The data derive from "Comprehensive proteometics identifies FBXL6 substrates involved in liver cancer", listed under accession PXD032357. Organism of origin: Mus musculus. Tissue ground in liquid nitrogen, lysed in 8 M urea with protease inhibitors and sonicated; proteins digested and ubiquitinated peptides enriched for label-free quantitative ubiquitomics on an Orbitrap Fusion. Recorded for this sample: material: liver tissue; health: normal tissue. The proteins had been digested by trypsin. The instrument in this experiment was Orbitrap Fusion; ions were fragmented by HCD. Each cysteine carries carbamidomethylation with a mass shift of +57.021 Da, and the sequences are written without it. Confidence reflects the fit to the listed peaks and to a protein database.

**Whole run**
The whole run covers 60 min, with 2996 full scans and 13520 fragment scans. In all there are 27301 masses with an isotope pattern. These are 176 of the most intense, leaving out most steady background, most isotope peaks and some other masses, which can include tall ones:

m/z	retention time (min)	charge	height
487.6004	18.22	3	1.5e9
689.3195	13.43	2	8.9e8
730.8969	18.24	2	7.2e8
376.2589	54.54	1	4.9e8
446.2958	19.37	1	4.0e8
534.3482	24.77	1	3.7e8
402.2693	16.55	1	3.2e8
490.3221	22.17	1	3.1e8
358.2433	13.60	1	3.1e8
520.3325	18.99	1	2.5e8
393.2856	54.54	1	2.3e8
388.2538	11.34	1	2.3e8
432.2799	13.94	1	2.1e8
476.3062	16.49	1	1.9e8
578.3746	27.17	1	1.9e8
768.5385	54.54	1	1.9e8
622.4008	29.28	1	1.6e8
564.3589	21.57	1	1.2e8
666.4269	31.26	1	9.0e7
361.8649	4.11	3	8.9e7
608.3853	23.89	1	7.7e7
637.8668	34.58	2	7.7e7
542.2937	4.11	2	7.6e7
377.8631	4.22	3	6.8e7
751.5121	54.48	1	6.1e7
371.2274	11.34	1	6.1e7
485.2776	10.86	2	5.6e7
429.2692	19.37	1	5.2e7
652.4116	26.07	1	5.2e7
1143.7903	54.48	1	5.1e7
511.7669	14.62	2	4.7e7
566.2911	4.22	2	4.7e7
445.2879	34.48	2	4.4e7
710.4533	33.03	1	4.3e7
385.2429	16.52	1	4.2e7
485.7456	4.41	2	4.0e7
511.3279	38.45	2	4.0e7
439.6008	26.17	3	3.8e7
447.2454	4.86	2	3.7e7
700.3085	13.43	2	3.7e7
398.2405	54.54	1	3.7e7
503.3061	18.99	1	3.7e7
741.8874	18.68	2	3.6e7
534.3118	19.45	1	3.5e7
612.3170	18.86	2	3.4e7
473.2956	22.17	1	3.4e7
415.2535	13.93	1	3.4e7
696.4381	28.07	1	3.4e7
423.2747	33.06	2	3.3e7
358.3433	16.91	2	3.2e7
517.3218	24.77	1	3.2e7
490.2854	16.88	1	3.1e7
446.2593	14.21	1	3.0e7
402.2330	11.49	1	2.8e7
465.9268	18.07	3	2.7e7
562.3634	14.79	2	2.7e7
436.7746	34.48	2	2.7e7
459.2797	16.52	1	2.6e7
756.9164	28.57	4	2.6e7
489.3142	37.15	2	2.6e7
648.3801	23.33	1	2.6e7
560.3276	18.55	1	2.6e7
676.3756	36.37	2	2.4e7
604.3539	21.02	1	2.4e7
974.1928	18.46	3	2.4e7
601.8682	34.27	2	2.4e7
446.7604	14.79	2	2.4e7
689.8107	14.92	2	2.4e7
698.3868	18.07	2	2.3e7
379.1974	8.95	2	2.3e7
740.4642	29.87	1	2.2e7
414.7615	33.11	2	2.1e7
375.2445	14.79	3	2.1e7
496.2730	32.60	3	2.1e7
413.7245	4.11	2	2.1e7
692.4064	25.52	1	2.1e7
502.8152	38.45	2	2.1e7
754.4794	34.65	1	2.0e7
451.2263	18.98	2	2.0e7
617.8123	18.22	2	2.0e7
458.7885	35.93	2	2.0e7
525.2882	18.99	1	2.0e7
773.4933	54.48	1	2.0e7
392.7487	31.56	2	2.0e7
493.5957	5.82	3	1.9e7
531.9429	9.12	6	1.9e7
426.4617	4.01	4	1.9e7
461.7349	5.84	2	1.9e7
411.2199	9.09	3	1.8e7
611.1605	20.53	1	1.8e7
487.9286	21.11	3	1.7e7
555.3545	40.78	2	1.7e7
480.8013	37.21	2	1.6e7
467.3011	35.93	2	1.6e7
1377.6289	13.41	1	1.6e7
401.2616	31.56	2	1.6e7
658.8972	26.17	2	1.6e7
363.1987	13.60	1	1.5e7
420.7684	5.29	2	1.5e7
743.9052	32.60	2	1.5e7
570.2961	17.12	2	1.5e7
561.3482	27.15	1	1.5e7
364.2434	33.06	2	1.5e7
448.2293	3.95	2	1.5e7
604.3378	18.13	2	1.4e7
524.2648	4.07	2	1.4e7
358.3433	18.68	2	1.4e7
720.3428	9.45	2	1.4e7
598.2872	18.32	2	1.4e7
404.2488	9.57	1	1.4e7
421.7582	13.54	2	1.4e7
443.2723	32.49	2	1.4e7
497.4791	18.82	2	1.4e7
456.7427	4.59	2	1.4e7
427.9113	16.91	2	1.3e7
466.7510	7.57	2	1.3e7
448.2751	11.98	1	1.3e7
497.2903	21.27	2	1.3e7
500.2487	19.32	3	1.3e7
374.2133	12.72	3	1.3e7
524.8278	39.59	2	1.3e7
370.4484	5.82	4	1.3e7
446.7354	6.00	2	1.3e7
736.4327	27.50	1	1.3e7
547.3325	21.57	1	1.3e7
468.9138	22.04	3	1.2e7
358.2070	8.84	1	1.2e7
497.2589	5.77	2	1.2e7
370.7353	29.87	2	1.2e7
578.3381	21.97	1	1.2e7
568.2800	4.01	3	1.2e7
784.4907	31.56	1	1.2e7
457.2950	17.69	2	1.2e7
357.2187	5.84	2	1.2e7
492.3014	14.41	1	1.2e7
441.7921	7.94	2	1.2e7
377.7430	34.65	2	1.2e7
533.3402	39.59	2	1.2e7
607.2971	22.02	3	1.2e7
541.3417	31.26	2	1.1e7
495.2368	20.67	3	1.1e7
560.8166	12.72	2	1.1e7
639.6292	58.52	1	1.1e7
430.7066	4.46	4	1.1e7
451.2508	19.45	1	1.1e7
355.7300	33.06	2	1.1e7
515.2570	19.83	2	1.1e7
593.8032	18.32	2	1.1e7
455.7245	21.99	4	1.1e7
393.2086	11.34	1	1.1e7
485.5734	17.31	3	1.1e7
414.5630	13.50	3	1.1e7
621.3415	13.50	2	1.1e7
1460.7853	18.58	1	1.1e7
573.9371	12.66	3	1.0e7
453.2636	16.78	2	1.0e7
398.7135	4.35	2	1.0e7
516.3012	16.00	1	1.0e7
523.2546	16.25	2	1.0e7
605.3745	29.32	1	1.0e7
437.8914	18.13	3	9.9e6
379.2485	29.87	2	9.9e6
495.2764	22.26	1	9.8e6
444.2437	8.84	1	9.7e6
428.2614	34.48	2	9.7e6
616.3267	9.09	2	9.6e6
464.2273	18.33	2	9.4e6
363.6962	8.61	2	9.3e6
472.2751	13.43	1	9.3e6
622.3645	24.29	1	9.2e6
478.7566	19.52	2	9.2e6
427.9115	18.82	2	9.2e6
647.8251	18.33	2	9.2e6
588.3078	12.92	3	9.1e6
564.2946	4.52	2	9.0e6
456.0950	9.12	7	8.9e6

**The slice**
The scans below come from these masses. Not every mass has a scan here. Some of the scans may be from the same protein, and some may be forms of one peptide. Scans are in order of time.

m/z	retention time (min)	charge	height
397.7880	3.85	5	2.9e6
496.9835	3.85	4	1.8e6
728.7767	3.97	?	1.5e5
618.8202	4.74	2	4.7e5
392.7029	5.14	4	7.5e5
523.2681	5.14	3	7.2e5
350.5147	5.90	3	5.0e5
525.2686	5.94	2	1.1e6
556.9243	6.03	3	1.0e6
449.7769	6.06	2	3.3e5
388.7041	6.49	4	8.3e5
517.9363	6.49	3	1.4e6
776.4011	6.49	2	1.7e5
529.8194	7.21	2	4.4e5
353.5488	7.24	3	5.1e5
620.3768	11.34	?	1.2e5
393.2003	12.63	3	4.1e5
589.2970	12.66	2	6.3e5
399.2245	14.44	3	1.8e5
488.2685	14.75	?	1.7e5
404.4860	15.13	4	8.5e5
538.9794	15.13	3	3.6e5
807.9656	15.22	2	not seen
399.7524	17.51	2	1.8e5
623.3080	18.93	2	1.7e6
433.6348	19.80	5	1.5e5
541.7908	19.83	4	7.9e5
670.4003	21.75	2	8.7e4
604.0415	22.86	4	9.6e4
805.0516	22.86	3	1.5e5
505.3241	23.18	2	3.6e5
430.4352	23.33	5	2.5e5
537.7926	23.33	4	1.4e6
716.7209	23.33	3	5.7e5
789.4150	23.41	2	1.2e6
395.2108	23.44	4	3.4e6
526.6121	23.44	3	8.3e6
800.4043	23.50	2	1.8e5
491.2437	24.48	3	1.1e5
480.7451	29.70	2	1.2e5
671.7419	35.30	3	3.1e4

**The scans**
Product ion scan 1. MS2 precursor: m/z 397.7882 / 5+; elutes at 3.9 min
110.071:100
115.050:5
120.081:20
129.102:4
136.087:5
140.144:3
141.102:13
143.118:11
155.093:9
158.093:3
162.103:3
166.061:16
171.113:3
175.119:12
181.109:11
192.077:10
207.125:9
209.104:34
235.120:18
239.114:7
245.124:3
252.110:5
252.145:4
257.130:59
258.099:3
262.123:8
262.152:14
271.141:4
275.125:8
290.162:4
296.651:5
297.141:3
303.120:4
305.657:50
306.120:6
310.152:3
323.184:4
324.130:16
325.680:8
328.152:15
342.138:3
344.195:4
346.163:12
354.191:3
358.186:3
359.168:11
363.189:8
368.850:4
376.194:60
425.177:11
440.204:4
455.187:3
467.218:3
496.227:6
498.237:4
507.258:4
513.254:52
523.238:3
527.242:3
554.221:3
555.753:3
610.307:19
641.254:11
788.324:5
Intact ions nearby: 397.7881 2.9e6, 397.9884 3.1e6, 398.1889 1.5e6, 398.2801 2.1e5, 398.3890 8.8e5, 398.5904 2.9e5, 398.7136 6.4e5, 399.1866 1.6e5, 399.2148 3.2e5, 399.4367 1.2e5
Proposed sequence: AHHK[+114.0429]FSETHADPHNSR (0.99)
Peaks accounted for: 110.071 [immonium H]; 120.081 [immonium F]; 158.093 [y1-NH3]; 175.119 [y1]; 181.109 [a2]; 207.125 [int(PH-CO)]; 209.104 [b2]; 235.120 [int(PH)]; 239.114 [int(TH)]; 245.124 [y2-NH3]; 252.110 [int(HN)]; 257.130 [y4++]; 262.152 [y2]; 275.125 [int(HH)]; 296.651 [y5-H2O++]; 297.141 [y5-NH3++]; 305.657 [y5++]; 310.152 [int(THA)]; 324.130 [int(HAD)]; 328.152 [b3-H2O]; 346.163 [b3]; 358.186 [y3-H2O]; 359.168 [y3-NH3]; 376.194 [y3]; 425.177 [int(THAD)]; 455.187 [int(SETH)]; 467.218 [y8++]; 496.227 [y4-NH3]; 513.254 [y4]; 610.307 [y5]

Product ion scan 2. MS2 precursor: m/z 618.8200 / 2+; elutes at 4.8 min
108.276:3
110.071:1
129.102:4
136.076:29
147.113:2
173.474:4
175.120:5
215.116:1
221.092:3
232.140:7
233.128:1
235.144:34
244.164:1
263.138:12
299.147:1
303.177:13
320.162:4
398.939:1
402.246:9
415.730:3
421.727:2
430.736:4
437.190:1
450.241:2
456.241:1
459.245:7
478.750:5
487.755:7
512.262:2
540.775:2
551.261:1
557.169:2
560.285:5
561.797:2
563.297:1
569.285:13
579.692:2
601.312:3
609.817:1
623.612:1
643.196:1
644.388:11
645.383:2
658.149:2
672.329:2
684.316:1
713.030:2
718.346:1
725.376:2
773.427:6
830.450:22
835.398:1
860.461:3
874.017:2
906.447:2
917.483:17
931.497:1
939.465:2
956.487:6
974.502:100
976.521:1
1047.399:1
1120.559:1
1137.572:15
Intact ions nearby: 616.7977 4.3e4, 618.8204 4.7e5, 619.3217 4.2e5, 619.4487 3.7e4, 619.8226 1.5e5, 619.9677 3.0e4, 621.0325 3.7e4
Proposed sequence: VYGSGEK[+114.0429]VAGR (0.99)
Peaks accounted for: 136.076 [immonium Y]; 175.120 [y1]; 215.116 [y2-NH3]; 221.092 [int(YG)]; 232.140 [y2]; 235.144 [a2]; 263.138 [b2]; 303.177 [y3]; 320.162 [b3]; 402.246 [y4]; 415.730 [y7++]; 450.241 [y8-H2O++]; 459.245 [y8++]; 478.750 [y9-H2O++]; 487.755 [y9++]; 560.285 [y10-H2O++]; 569.285 [y10++]; 609.817 [prec-H2O++]; 644.388 [y5]; 773.427 [y6]; 830.450 [y7]; 835.398 [b7]; 917.483 [y8]; 956.487 [y9-H2O]; 974.502 [y9]; 1137.572 [y10]

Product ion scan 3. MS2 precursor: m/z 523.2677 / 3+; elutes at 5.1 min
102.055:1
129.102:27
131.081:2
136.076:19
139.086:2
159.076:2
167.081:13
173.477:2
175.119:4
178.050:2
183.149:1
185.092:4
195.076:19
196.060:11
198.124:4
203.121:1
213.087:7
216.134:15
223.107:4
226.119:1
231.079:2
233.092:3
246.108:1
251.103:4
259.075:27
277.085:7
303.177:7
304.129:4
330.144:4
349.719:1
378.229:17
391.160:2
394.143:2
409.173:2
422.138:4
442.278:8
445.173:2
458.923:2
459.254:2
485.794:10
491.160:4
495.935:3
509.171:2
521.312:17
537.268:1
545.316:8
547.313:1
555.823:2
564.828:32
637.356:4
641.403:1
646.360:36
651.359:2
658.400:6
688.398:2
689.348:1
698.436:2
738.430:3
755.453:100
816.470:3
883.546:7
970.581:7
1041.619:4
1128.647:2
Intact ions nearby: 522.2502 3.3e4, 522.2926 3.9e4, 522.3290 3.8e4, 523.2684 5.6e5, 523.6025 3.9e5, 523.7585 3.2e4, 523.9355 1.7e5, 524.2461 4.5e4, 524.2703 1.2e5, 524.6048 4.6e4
Proposed sequence: EM[+15.9949]YSASKPLK[+114.0429]GAR (0.99)
Peaks accounted for: 102.055 [a1]; 131.081 [int(SA-CO)]; 136.076 [immonium Y]; 159.076 [int(SA)]; 175.119 [y1]; 198.124 [int(SK-H2O)]; 213.087 [b2-CH4SO]; 216.134 [int(SK)]; 223.107 [int(YS-CO)]; 233.092 [int(YS-H2O)]; 246.108 [int(SAS)]; 251.103 [int(YS)]; 259.075 [b2-H2O]; 277.085 [b2]; 303.177 [y3]; 378.229 [y6++]; 409.173 [int(YSAS)]; 422.138 [b3-H2O]; 442.278 [y7++]; 485.794 [y8++]; 509.171 [b4-H2O]; 521.312 [y9++]; 545.316 [y4]; 555.823 [y10-H2O++]; 564.828 [y10++]; 637.356 [y11-H2O++]; 646.360 [y11++]; 658.400 [y5]; 738.430 [y6-NH3]; 755.453 [y6]; 883.546 [y7]; 970.581 [y8]; 1041.619 [y9]; 1128.647 [y10]

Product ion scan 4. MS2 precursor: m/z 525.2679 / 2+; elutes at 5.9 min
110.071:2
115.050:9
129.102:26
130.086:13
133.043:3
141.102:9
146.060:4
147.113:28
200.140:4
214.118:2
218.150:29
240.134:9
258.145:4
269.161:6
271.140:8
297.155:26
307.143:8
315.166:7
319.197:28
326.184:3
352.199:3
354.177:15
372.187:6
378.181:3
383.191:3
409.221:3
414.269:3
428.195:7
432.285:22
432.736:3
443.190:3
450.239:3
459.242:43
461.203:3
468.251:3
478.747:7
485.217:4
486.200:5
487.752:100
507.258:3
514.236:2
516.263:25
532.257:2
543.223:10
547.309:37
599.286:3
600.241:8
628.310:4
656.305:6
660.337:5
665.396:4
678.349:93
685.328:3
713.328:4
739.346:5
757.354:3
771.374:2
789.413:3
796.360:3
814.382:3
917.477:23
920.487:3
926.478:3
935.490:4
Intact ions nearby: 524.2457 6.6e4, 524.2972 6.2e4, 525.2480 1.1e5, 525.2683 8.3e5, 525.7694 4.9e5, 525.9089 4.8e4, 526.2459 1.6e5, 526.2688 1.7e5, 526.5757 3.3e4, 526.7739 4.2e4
Proposed sequence: EK[+114.0429]MDLTAK (0.99)
Peaks accounted for: 129.102 [y1-H2O]; 130.086 [y1-NH3]; 147.113 [y1]; 200.140 [y2-H2O]; 218.150 [y2]; 319.197 [y3]; 354.177 [b2-H2O]; 372.187 [b2]; 414.269 [y4-H2O]; 432.285 [y4]; 461.203 [int(MDLT)]; 485.217 [b3-H2O]; 486.200 [b3-NH3]; 516.263 [prec-H2O++]; 547.309 [y5]; 600.241 [b4-H2O]; 660.337 [y6-H2O]; 678.349 [y6]; 713.328 [b5-H2O]; 814.382 [b6-H2O]; 920.487 [y7]

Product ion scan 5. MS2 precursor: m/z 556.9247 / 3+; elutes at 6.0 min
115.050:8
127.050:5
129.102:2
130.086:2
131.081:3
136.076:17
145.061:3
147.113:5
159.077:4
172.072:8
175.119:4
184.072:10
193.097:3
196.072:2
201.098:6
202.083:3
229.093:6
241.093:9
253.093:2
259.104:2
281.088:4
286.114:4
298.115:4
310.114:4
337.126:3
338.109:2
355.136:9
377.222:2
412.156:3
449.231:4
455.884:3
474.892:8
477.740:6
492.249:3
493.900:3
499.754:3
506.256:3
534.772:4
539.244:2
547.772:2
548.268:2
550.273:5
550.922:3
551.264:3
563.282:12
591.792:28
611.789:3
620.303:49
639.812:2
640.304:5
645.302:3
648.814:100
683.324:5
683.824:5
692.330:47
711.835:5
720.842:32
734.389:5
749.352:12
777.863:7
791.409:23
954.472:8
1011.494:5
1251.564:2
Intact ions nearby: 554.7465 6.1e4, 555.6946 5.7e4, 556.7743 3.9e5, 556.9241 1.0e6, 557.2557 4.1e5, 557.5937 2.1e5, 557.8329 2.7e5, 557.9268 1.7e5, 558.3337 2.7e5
Proposed sequence: no reliable match

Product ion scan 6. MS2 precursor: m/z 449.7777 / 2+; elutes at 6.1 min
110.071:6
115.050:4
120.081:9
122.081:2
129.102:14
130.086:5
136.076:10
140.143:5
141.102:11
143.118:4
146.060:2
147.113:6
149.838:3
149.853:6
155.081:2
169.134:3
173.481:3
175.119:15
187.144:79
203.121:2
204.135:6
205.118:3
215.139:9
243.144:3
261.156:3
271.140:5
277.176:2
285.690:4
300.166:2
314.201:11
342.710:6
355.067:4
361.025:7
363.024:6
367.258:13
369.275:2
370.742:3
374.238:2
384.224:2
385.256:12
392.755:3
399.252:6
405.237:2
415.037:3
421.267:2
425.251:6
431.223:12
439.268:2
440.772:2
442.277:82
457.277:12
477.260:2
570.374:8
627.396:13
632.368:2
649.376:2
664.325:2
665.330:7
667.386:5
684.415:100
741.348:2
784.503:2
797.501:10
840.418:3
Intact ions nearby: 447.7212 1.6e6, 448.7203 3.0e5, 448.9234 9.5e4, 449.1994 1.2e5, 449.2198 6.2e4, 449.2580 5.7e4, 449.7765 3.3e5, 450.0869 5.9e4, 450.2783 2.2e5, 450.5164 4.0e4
Proposed sequence: TLK[+114.0429]GPLR (0.99)
Peaks accounted for: 155.081 [int(GP)]; 175.119 [y1]; 187.144 [a2]; 215.139 [b2]; 300.166 [int(K[+114.0429]G)]; 342.710 [y5++]; 385.256 [y3]; 399.252 [y6++]; 425.251 [y4-NH3]; 439.268 [b3-H2O]; 440.772 [prec-H2O++]; 442.277 [y4]; 457.277 [b3]; 667.386 [y5-NH3]; 684.415 [y5]; 797.501 [y6]

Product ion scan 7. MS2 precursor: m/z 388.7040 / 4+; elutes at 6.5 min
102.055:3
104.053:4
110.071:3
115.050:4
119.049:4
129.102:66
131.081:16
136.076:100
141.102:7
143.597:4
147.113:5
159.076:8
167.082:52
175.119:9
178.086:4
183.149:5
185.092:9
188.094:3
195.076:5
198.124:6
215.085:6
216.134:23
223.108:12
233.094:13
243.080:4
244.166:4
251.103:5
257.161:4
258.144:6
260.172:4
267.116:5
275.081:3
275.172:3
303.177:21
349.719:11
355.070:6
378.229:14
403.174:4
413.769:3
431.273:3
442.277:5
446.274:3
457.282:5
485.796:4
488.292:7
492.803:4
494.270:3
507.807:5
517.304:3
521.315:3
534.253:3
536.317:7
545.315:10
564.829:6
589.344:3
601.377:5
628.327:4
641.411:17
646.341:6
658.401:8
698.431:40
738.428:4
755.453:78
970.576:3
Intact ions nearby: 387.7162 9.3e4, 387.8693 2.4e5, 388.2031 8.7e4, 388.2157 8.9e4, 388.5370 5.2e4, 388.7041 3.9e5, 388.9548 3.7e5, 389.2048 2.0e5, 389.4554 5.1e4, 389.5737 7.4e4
Relative to scan 3, the neutral mass is about 15.99 Da lighter. The peaks in common include scan 3's y5, y6, y6++, y7++, y8, y8++, y9++ and y10++.
Proposed sequence: EMYSASKPLK[+114.0429]GAR (0.99)
Peaks accounted for: 102.055 [a1]; 104.053 [immonium M]; 131.081 [int(SA-CO)]; 136.076 [immonium Y]; 159.076 [int(SA)]; 175.119 [y1]; 198.124 [int(SK-H2O)]; 216.134 [int(SK)]; 223.108 [int(YS-CO)]; 233.094 [a2]; 243.080 [b2-H2O]; 251.103 [int(YS)]; 303.177 [y3]; 378.229 [y6++]; 442.277 [y7++]; 485.796 [y8++]; 521.315 [y9++]; 545.315 [y4]; 564.829 [y10++]; 658.401 [y5]; 738.428 [y6-NH3]; 755.453 [y6]; 970.576 [y8]

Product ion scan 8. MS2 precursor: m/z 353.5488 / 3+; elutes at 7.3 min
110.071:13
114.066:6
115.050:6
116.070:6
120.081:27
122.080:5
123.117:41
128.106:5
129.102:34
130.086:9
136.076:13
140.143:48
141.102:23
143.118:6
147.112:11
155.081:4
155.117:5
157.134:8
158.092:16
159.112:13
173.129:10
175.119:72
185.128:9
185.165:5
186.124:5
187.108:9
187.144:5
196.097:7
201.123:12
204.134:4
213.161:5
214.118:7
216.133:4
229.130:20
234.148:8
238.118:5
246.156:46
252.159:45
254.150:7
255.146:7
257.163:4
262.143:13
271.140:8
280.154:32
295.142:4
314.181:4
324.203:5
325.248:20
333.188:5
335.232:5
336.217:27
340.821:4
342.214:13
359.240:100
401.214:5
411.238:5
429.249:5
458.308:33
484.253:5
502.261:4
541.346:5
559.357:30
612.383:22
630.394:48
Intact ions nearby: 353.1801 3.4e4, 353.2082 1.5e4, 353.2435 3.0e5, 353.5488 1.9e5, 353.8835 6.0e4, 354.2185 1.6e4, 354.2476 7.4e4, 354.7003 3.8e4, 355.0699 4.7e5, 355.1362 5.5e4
Proposed sequence: VSK[+114.0429]ATVLAR (0.99)
Peaks accounted for: 157.134 [int(LA-CO)]; 158.092 [y1-NH3]; 159.112 [a2]; 173.129 [int(TV-CO)]; 175.119 [y1]; 185.128 [int(LA)]; 185.165 [int(VL-CO)]; 187.108 [b2]; 201.123 [int(TV)]; 213.161 [int(VL)]; 229.130 [y2-NH3]; 246.156 [y2]; 314.181 [int(K[+114.0429]A)]; 342.214 [y3-NH3]; 359.240 [y3]; 401.214 [int(SK[+114.0429]A)]; 411.238 [b3-H2O]; 429.249 [b3]; 458.308 [y4]; 502.261 [int(SK[+114.0429]AT)]; 541.346 [y5-H2O]; 559.357 [y5]; 612.383 [y6-H2O]; 630.394 [y6]

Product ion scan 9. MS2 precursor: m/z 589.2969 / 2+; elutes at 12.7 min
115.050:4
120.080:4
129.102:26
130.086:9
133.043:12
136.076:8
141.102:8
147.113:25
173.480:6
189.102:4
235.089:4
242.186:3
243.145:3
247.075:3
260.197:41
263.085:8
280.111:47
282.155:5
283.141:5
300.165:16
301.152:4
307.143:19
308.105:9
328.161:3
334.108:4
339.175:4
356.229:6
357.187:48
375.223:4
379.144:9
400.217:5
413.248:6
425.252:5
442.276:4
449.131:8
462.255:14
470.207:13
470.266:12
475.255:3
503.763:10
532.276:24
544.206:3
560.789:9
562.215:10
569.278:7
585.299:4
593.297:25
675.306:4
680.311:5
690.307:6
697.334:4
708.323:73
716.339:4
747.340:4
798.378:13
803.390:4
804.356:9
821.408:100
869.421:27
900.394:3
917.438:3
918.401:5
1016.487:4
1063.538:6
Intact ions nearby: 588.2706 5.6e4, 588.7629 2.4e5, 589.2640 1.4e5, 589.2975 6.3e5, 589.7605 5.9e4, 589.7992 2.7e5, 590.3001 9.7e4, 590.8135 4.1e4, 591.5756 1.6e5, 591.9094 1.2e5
Proposed sequence: GGK[+114.0429]LDMSDLK (0.99)
Peaks accounted for: 115.050 [b2]; 129.102 [y1-H2O]; 130.086 [y1-NH3]; 147.113 [y1]; 242.186 [y2-H2O]; 247.075 [int(DM)]; 260.197 [y2]; 300.165 [int(GK[+114.0429])]; 334.108 [int(DMS)]; 339.175 [b3-H2O]; 356.229 [int(K[+114.0429]L)]; 357.187 [b3]; 375.223 [y3]; 413.248 [int(GK[+114.0429]L)]; 449.131 [int(DMSD)]; 462.255 [y4]; 532.276 [y8++]; 560.789 [y9++]; 585.299 [b5]; 593.297 [y5]; 690.307 [y6-H2O]; 708.323 [y6]; 716.339 [b6]; 803.390 [y7-H2O]; 821.408 [y7]; 900.394 [b8-H2O]; 918.401 [b8]; 1063.538 [y8]
Looks chimeric with: CFATQVYCK [z=2] - 307.143 [y2]; 308.105 [b2]; 379.144 [b3]; 470.207 [y3]; 569.278 [y4]; 697.334 [y5]; 798.378 [y6]; 869.421 [y7]; 1016.487 [y8]

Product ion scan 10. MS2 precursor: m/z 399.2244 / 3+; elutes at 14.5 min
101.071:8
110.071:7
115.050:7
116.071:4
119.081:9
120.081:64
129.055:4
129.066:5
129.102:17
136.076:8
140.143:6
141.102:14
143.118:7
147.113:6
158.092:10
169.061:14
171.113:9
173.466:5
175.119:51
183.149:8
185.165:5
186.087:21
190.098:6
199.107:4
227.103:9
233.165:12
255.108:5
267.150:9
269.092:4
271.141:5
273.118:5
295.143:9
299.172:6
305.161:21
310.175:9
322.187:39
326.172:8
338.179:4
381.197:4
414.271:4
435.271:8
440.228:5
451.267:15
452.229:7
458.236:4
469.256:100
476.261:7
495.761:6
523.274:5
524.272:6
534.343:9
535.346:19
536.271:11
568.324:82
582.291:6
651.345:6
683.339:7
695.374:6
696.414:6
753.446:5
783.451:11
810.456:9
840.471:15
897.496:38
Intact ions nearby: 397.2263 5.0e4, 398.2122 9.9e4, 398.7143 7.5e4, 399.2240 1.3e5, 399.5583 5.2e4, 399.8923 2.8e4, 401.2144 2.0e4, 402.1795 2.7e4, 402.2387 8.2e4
Proposed sequence: IGQSK[+114.0429]VFFR (0.99)
Peaks accounted for: 101.071 [immonium Q]; 120.081 [immonium F]; 143.118 [a2]; 158.092 [y1-NH3]; 171.113 [b2]; 175.119 [y1]; 186.087 [int(GQ)]; 255.108 [int(GQS-H2O)]; 267.150 [int(FF-CO)]; 273.118 [int(GQS)]; 295.143 [int(FF)]; 299.172 [b3]; 305.161 [y2-NH3]; 322.187 [y2]; 440.228 [int(QSK[+114.0429]-H2O)]; 452.229 [y3-NH3]; 458.236 [int(QSK[+114.0429])]; 469.256 [y3]; 568.324 [y4]; 810.456 [y5]; 897.496 [y6]

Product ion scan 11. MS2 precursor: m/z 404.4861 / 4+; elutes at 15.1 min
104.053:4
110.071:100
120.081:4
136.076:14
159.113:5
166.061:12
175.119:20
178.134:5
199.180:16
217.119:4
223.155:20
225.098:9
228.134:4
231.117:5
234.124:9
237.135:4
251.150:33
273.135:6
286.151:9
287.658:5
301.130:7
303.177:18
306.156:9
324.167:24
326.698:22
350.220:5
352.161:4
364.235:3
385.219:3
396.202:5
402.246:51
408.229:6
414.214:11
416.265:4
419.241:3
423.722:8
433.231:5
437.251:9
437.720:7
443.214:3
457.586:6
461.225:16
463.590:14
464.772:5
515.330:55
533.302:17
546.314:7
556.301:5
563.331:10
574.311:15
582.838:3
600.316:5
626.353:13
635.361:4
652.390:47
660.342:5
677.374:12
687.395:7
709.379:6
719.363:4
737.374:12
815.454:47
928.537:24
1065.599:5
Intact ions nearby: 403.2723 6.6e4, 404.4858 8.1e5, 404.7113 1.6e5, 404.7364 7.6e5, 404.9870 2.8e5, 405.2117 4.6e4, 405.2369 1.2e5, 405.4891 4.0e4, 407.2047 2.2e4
Proposed sequence: ILHSVHLYHIVQR (0.99)
Peaks accounted for: 110.071 [immonium H]; 136.076 [immonium Y]; 175.119 [y1]; 199.180 [a2]; 223.155 [int(LH-CO)]; 225.098 [int(HS)]; 228.134 [int(VQ)]; 237.135 [int(VH)]; 251.150 [int(LH)]; 273.135 [int(YH-CO)]; 286.151 [y2-NH3]; 301.130 [int(YH)]; 303.177 [y2]; 306.156 [int(HSV-H2O)]; 324.167 [int(HSV)]; 326.698 [y5++]; 350.220 [int(VHL)]; 364.235 [b3]; 385.219 [y3-NH3]; 402.246 [y3]; 408.229 [y6++]; 414.214 [int(HLY)]; 437.251 [int(LHSV)]; 461.225 [int(HSVH)]; 463.590 [y11+++]; 464.772 [y7++]; 515.330 [y4]; 533.302 [y8++]; 582.838 [y9++]; 626.353 [y10++]; 635.361 [y5-NH3]; 652.390 [y5]; 687.395 [b6]; 815.454 [y6]; 928.537 [y7]; 1065.599 [y8]

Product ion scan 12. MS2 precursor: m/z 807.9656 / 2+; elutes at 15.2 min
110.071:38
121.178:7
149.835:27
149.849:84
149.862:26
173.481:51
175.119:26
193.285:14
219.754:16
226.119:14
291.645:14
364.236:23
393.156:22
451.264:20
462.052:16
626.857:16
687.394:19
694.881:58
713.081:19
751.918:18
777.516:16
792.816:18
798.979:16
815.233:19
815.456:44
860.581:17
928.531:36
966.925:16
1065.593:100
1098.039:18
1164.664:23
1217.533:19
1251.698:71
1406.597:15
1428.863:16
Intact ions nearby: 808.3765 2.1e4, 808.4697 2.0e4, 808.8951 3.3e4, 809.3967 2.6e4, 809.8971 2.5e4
The same neutral mass as scan 11, in a different charge state and at about the same time. Recurring here: that scan's b3, b6, y1, y6, y7 and y8.
Proposed sequence: ILHSVHLYHIVQR (0.99)
Peaks accounted for: 110.071 [immonium H]; 175.119 [y1]; 364.236 [b3]; 451.264 [b4]; 687.394 [b6]; 694.881 [y11++]; 815.456 [y6]; 928.531 [y7]; 1065.593 [y8]; 1164.664 [y9]; 1251.698 [y10]

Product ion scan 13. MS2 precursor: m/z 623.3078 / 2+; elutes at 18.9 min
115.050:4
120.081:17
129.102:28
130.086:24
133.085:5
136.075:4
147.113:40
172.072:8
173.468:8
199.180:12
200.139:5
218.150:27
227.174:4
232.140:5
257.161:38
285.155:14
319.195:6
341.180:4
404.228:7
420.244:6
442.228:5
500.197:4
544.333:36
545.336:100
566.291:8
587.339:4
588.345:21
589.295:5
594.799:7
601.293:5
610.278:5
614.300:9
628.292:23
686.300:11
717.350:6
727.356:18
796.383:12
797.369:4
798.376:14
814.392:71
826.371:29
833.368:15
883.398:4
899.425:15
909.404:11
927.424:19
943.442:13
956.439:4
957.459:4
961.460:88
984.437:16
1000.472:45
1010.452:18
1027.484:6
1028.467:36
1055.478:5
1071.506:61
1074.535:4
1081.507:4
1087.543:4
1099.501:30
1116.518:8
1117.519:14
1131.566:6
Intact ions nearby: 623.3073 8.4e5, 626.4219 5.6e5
Proposed sequence: GGGLFSVGETTAK and a sodium ion in place of a proton (+21.982 Da), position not fixed by the fragments (0.90)
Peaks accounted for: 115.050 [b2]; 120.081 [immonium F]; 129.102 [y1-H2O]; 130.086 [y1-NH3]; 147.113 [y1]; 172.072 [b3]; 200.139 [y2-H2O]; 218.150 [y2]; 257.161 [a4]; 285.155 [b4]; 319.195 [y3]; 420.244 [y4]; 566.291 [y11++]; 594.799 [y12++]; 610.278 [y6-H2O]; 614.300 [prec-H2O++]; 628.292 [y6]; 727.356 [y7]; 796.383 [y8-H2O]; 797.369 [y8-NH3]; 798.376 [a9]; 814.392 [y8]; 826.371 [b9]; 899.425 [a10]; 909.404 [b10-H2O]; 927.424 [b10]; 943.442 [y9-H2O]; 961.460 [y9]; 1000.472 [a11]; 1010.452 [b11-H2O]; 1028.467 [b11]; 1071.506 [a12]; 1074.535 [y10]; 1099.501 [b12]; 1131.566 [y11]

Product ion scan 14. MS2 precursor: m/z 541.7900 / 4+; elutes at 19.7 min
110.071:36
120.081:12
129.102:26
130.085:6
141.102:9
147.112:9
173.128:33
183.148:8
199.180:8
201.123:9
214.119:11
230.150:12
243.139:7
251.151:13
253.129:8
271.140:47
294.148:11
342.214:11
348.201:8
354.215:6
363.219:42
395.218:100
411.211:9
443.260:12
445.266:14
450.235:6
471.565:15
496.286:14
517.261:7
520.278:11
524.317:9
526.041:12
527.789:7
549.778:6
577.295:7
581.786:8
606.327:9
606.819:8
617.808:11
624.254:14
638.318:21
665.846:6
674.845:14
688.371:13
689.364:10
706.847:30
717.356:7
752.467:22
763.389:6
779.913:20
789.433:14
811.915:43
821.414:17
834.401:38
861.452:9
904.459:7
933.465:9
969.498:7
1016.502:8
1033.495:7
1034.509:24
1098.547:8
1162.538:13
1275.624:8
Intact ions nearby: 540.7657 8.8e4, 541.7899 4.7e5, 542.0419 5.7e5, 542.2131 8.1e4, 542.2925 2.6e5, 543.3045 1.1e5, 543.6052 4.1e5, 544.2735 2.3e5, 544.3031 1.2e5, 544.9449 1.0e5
Proposed sequence: VK[+114.0429]TVPLHLEEDIRPEM[+15.9949]K (0.99)
Peaks accounted for: 110.071 [immonium H]; 129.102 [y1-H2O]; 130.085 [y1-NH3]; 147.112 [y1]; 173.128 [int(TV-CO)]; 201.123 [int(TV)]; 230.150 [y2-CH4SO]; 251.151 [int(LH)]; 294.148 [y2]; 342.214 [b2]; 348.201 [int(PLH)]; 363.219 [y6-CH4SO++]; 395.218 [y6++]; 443.260 [b3]; 445.266 [b7++]; 471.565 [y11+++]; 496.286 [int(IRPE)]; 517.261 [y8++]; 524.317 [b4-H2O]; 638.318 [y10++]; 674.845 [y11-CH4SO++]; 688.371 [b11++]; 706.847 [y11++]; 752.467 [b6]; 763.389 [y12++]; 779.913 [y13-CH4SO++]; 789.433 [y6]; 811.915 [y13++]; 861.452 [y14++]; 904.459 [y7]; 969.498 [y8-CH4SO]; 1033.495 [y8]; 1098.547 [y9-CH4SO]; 1162.538 [y9]; 1275.624 [y10]

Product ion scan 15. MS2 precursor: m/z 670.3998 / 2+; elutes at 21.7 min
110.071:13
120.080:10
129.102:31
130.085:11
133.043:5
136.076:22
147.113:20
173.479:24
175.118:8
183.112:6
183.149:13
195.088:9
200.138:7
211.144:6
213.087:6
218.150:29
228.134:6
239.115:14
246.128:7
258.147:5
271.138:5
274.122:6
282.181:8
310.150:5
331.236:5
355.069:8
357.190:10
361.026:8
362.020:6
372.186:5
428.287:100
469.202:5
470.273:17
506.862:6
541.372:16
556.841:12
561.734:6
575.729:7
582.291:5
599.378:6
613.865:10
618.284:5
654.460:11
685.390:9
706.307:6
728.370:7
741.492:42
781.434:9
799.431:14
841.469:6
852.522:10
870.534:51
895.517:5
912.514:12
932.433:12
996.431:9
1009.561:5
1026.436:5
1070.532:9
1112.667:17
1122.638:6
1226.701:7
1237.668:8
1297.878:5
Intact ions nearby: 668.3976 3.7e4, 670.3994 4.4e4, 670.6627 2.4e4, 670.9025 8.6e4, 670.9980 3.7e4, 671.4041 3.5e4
Proposed sequence: INK[+114.0429]ESLLPIAK (0.99)
Peaks accounted for: 129.102 [y1-H2O]; 130.085 [y1-NH3]; 147.113 [y1]; 183.149 [int(LP-CO)]; 200.138 [a2]; 211.144 [int(LP)]; 218.150 [y2]; 228.134 [b2]; 282.181 [int(PIA)]; 331.236 [y3]; 357.190 [int(NK[+114.0429])]; 372.186 [int(K[+114.0429]E)]; 428.287 [y4]; 470.273 [b3]; 541.372 [y5]; 556.841 [y9++]; 582.291 [b4-NH3]; 613.865 [y10++]; 654.460 [y6]; 741.492 [y7]; 781.434 [b6-H2O]; 799.431 [b6]; 852.522 [y8-H2O]; 870.534 [y8]; 912.514 [b7]; 1009.561 [b8]; 1112.667 [y9]; 1122.638 [b9]; 1226.701 [y10]

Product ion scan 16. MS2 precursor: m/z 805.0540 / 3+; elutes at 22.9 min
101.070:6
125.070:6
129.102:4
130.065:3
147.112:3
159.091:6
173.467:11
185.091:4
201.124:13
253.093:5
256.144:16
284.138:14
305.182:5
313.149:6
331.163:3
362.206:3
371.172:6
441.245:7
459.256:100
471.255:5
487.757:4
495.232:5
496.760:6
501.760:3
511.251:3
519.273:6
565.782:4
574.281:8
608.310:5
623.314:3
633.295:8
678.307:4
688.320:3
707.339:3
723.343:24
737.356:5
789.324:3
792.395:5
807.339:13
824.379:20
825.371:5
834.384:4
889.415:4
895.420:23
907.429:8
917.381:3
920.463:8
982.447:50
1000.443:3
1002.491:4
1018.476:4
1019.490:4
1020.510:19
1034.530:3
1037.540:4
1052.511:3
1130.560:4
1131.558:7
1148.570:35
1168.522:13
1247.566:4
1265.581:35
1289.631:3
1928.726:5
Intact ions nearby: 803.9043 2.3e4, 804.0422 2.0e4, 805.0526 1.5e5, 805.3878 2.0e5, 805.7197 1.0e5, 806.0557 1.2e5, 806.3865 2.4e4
Proposed sequence: DIK[+114.0429]HDPSLQPWSASYDPGSAK (0.99)
Peaks accounted for: 101.070 [immonium Q]; 129.102 [y1-H2O]; 147.112 [y1]; 159.091 [immonium W]; 185.091 [int(PS)]; 201.124 [a2]; 253.093 [int(HD)]; 256.144 [int(PW-CO)]; 284.138 [int(PW)]; 305.182 [y3]; 313.149 [int(PGSA)]; 362.206 [y4]; 371.172 [int(PWS)]; 441.245 [y5-H2O]; 459.256 [y5]; 471.255 [b3]; 495.232 [int(K[+114.0429]HD)]; 501.760 [b8-H2O++]; 565.782 [b9-H2O++]; 574.281 [y6]; 608.310 [b4]; 623.314 [b10++]; 633.295 [y12++]; 688.320 [y13-H2O++]; 707.339 [b11-H2O++]; 723.343 [b5]; 737.356 [y7]; 807.339 [y8-NH3]; 824.379 [y8]; 889.415 [b7-H2O]; 895.420 [y9]; 907.429 [b7]; 982.447 [y10]; 1002.491 [b8-H2O]; 1020.510 [b8]; 1130.560 [b9-H2O]; 1131.558 [b9-NH3]; 1148.570 [b9]; 1168.522 [y11]; 1247.566 [y12-H2O]; 1265.581 [y12]

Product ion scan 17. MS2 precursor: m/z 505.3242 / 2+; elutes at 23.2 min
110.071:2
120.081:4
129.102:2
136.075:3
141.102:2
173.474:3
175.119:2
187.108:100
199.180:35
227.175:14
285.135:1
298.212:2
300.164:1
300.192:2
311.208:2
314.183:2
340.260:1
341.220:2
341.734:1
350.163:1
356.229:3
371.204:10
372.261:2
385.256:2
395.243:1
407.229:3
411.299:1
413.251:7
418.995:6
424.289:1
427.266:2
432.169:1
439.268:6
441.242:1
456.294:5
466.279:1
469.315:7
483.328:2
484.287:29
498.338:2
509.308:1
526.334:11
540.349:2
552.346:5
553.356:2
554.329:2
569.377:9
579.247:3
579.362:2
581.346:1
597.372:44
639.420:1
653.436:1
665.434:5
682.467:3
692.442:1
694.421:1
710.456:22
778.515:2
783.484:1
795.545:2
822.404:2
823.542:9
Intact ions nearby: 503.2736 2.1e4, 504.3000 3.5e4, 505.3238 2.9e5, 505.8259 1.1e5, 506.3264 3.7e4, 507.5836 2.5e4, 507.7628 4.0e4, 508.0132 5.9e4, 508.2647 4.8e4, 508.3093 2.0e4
Proposed sequence: LIAGK[+114.0429]IIPA (0.98)
Peaks accounted for: 187.108 [y2]; 199.180 [a2]; 227.175 [b2]; 298.212 [b3]; 300.192 [y3]; 356.229 [int(K[+114.0429]I)]; 371.204 [int(AGK[+114.0429])]; 413.251 [int(GK[+114.0429]I)]; 469.315 [int(K[+114.0429]II)]; 484.287 [int(IAGK[+114.0429])]; 526.334 [int(GK[+114.0429]II)]; 569.377 [a5]; 579.362 [b5-H2O]; 597.372 [b5]; 692.442 [b6-H2O]; 710.456 [b6]; 795.545 [a7]; 823.542 [b7]

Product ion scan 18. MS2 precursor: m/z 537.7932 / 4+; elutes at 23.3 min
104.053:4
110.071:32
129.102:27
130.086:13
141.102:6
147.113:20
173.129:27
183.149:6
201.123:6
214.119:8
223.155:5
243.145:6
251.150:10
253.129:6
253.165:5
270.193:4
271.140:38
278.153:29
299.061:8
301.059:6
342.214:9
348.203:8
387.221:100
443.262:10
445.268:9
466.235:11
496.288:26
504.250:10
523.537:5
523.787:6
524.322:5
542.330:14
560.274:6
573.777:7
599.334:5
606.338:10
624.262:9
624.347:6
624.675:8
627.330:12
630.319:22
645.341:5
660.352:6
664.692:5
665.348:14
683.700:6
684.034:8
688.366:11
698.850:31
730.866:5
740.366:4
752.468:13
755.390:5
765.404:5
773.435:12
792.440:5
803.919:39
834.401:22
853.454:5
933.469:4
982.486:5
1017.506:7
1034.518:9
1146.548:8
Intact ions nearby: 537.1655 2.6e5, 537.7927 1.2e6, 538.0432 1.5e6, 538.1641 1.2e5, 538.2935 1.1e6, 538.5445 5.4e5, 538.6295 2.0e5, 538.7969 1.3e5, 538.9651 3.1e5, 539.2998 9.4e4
Relative to scan 14, the neutral mass is about 15.99 Da lighter. The peaks in common include that scan's b2, b3, b6, b7++, b11++ and y1. Shifted by that mass, divided by the ion's charge: scan 14's y2 to 278.153, y6 to 773.435, y6++ to 387.221, y8 to 1017.506, y9 to 1146.548.
Proposed sequence: VK[+114.0429]TVPLHLEEDIRPEMK (0.99)
Peaks accounted for: 104.053 [immonium M]; 110.071 [immonium H]; 129.102 [y1-H2O]; 130.086 [y1-NH3]; 147.113 [y1]; 173.129 [int(TV-CO)]; 201.123 [int(TV)]; 223.155 [int(LH-CO)]; 251.150 [int(LH)]; 270.193 [int(IR)]; 278.153 [y2]; 342.214 [b2]; 348.203 [int(PLH)]; 387.221 [y6++]; 443.262 [b3]; 445.268 [b7++]; 466.235 [y11+++]; 496.288 [int(IRPE)]; 504.250 [y4]; 524.322 [b4-H2O]; 542.330 [b4]; 573.777 [y9++]; 624.347 [b15+++]; 630.319 [y10++]; 660.352 [y5]; 683.700 [y16+++]; 684.034 [y16+++ isotope]; 688.366 [b11++]; 698.850 [y11++]; 752.468 [b6]; 755.390 [y12++]; 773.435 [y6]; 803.919 [y13++]; 853.454 [y14++]; 1017.506 [y8]; 1146.548 [y9]

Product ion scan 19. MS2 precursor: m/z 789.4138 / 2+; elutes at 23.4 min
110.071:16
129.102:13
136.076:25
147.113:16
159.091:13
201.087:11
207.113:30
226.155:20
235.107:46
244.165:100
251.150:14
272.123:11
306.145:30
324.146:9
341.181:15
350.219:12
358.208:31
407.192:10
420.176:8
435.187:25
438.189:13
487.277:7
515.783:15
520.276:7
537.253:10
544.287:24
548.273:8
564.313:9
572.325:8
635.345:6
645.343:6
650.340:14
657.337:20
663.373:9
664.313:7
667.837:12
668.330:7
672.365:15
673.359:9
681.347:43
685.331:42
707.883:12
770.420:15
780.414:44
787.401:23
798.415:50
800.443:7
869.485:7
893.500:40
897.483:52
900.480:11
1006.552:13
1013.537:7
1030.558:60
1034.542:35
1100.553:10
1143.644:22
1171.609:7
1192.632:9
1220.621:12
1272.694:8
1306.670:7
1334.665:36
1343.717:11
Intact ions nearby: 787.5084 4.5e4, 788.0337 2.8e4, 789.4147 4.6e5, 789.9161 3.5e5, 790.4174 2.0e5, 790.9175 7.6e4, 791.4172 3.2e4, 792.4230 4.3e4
Proposed sequence: YAAELHLVHWNPK (0.99)
Peaks accounted for: 110.071 [immonium H]; 129.102 [y1-H2O]; 136.076 [immonium Y]; 147.113 [y1]; 159.091 [immonium W]; 201.087 [int(AE)]; 207.113 [a2]; 226.155 [y2-H2O]; 235.107 [b2]; 244.165 [y2]; 251.150 [int(LH)]; 272.123 [int(AAE)]; 306.145 [b3]; 324.146 [int(HW)]; 341.181 [y3-NH3]; 350.219 [int(HLV)]; 358.208 [y3]; 407.192 [a4]; 435.187 [b4]; 438.189 [int(HWN)]; 487.277 [int(HLVH)]; 515.783 [y8++]; 520.276 [a5]; 537.253 [int(VHWN)]; 544.287 [y4]; 548.273 [b5]; 572.325 [y9++]; 657.337 [a6]; 664.313 [y5-NH3]; 667.837 [b11++]; 672.365 [y11++]; 681.347 [y5]; 685.331 [b6]; 707.883 [y12++]; 770.420 [a7]; 780.414 [y6]; 798.415 [b7]; 869.485 [a8]; 893.500 [y7]; 897.483 [b8]; 1006.552 [a9]; 1013.537 [y8-NH3]; 1030.558 [y8]; 1034.542 [b9]; 1143.644 [y9]; 1192.632 [a10]; 1220.621 [b10]; 1272.694 [y10]; 1306.670 [a11]; 1334.665 [b11]; 1343.717 [y11]

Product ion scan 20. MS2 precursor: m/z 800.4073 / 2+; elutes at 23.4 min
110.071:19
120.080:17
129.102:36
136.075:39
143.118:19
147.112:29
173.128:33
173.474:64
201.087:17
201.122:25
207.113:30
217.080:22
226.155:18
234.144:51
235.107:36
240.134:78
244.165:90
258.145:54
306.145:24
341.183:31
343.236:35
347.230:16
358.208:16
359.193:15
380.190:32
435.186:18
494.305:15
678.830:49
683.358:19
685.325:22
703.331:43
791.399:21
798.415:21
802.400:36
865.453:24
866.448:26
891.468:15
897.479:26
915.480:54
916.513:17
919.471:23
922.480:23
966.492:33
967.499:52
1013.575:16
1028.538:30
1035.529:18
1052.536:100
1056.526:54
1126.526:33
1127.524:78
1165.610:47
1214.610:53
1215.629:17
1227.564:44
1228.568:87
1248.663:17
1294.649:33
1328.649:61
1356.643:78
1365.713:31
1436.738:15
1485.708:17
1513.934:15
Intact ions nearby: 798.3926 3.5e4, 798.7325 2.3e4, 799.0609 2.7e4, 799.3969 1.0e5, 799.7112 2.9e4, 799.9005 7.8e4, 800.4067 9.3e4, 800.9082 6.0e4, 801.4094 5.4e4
Proposed sequence: not identified

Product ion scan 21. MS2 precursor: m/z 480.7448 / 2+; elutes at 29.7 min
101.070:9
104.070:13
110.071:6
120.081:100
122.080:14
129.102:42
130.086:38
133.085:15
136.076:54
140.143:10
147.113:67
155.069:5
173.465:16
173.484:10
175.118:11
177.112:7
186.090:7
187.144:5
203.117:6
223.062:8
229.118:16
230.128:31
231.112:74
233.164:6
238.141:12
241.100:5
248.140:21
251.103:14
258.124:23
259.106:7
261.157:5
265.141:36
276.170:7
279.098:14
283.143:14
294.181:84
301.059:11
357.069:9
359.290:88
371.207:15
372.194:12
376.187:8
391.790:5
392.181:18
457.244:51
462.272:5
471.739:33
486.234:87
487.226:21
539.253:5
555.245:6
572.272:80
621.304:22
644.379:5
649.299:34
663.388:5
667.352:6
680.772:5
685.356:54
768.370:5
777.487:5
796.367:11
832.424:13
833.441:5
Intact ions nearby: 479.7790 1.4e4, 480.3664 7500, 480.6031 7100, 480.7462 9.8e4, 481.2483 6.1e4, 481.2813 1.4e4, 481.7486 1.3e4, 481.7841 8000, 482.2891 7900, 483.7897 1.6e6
Proposed sequence: QFLDYFK (0.99)
Peaks accounted for: 101.070 [a1]; 120.081 [immonium F]; 129.102 [y1-H2O]; 130.086 [y1-NH3]; 136.076 [immonium Y]; 147.113 [y1]; 229.118 [int(LD)]; 248.140 [a2]; 251.103 [int(DY-CO)]; 258.124 [b2-H2O]; 259.106 [b2-NH3]; 276.170 [y2-H2O]; 279.098 [int(DY)]; 294.181 [y2]; 371.207 [b3-H2O]; 372.194 [b3-NH3]; 376.187 [int(FLD)]; 392.181 [int(LDY)]; 457.244 [y3]; 471.739 [prec-H2O++]; 486.234 [b4-H2O]; 539.253 [int(FLDY)]; 555.245 [y4-NH3]; 572.272 [y4]; 649.299 [b5-H2O]; 685.356 [y5]; 796.367 [b6-H2O]; 832.424 [y6]

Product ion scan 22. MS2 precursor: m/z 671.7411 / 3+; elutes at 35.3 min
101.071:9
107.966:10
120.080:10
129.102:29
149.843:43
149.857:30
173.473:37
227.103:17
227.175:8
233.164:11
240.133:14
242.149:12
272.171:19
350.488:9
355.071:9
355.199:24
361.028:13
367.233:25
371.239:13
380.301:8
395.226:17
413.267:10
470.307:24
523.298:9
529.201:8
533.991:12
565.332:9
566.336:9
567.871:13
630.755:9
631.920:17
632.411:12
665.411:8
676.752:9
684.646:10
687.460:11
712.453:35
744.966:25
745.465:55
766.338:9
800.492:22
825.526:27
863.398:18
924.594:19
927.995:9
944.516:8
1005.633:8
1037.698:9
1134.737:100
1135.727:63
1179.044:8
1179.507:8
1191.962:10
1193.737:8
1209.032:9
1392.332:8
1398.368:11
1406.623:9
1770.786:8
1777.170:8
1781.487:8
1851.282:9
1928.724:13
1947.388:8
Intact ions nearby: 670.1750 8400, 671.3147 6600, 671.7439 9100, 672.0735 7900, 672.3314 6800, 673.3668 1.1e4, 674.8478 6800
Proposed sequence: no peptide assigned

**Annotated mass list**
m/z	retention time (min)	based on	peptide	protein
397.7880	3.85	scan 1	AHHK[+114.0429]FSETHADPHNSR	Scd1 (or a close relative)
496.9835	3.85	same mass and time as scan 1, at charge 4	AHHK[+114.0429]FSETHADPHNSR	Scd1 (or a close relative)
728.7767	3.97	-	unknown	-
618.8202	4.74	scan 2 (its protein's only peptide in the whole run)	VYGSGEK[+114.0429]VAGR	Txnip (rests on one peptide)
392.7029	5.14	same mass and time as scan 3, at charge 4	EM[+15.9949]YSASKPLK[+114.0429]GAR	Ahcy
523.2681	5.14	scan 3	EM[+15.9949]YSASKPLK[+114.0429]GAR	Ahcy
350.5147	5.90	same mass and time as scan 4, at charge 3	EK[+114.0429]MDLTAK	Mdh1
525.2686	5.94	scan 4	EK[+114.0429]MDLTAK	Mdh1
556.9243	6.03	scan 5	unknown	-
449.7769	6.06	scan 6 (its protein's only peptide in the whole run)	TLK[+114.0429]GPLR	Slc6a13 (rests on one peptide)
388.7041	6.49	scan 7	EMYSASKPLK[+114.0429]GAR	Ahcy
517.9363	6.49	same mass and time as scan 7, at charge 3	EMYSASKPLK[+114.0429]GAR	Ahcy
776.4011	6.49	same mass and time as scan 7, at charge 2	EMYSASKPLK[+114.0429]GAR	Ahcy
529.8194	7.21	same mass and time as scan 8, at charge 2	VSK[+114.0429]ATVLAR	Scd1 (or a close relative)
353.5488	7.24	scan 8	VSK[+114.0429]ATVLAR	Scd1 (or a close relative)
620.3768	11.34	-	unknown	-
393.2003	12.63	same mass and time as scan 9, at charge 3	GGK[+114.0429]LDMSDLK	Scd1 (or a close relative)
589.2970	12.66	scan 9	GGK[+114.0429]LDMSDLK	Scd1 (or a close relative)
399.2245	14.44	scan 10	IGQSK[+114.0429]VFFR	Myh9
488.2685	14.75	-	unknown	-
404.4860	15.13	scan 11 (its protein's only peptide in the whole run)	ILHSVHLYHIVQR	Abcd2 (rests on one peptide)
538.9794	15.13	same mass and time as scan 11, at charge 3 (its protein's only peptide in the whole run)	ILHSVHLYHIVQR	Abcd2 (rests on one peptide)
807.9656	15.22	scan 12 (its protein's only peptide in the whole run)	ILHSVHLYHIVQR	Abcd2 (rests on one peptide)
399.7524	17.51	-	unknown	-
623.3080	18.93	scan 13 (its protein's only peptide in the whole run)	GGGLFSVGETTAK, carrying a sodium ion in place of a proton (+21.982 Da) at an undetermined site	Afg3l1 (rests on one peptide)
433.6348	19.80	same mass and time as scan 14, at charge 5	VK[+114.0429]TVPLHLEEDIRPEM[+15.9949]K	Scd1
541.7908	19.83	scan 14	VK[+114.0429]TVPLHLEEDIRPEM[+15.9949]K	Scd1
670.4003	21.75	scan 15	INK[+114.0429]ESLLPIAK	Ugp2
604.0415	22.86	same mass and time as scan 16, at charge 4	DIK[+114.0429]HDPSLQPWSASYDPGSAK	Ca3
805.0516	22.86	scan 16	DIK[+114.0429]HDPSLQPWSASYDPGSAK	Ca3
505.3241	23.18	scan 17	LIAGK[+114.0429]IIPA	Uba1 (or a close relative)
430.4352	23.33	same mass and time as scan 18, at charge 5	VK[+114.0429]TVPLHLEEDIRPEMK	Scd1
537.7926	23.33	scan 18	VK[+114.0429]TVPLHLEEDIRPEMK	Scd1
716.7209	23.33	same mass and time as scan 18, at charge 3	VK[+114.0429]TVPLHLEEDIRPEMK	Scd1
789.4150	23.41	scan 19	YAAELHLVHWNPK	Ca3
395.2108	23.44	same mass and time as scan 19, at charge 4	YAAELHLVHWNPK	Ca3
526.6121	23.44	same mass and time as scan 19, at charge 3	YAAELHLVHWNPK	Ca3
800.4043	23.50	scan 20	unknown	-
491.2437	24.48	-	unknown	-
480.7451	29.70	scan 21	QFLDYFK	Uba1 (or a close relative)
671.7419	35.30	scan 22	unknown	-

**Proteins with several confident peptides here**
- Scans 1, 8, 9, 14 and 18: 4 peptides of Acyl-CoA desaturase 1 (Scd1, P13516). These scans cover residues 31-47, 155-170, 193-202 and 335-343 of its 355 residues. 3 of the peptides could also come from a close relative.
- Scans 16 and 19: 2 peptides of Carbonic anhydrase 3 (Ca3, P16015). These scans cover residues 37-57 and 114-126 of its 260 residues.
- Scans 17 and 21: 2 peptides of Ubiquitin-like modifier-activating enzyme 1 (Uba1, Q02053). These scans cover residues 885-893 and 974-980 of its 1058 residues. Each could also come from a close relative.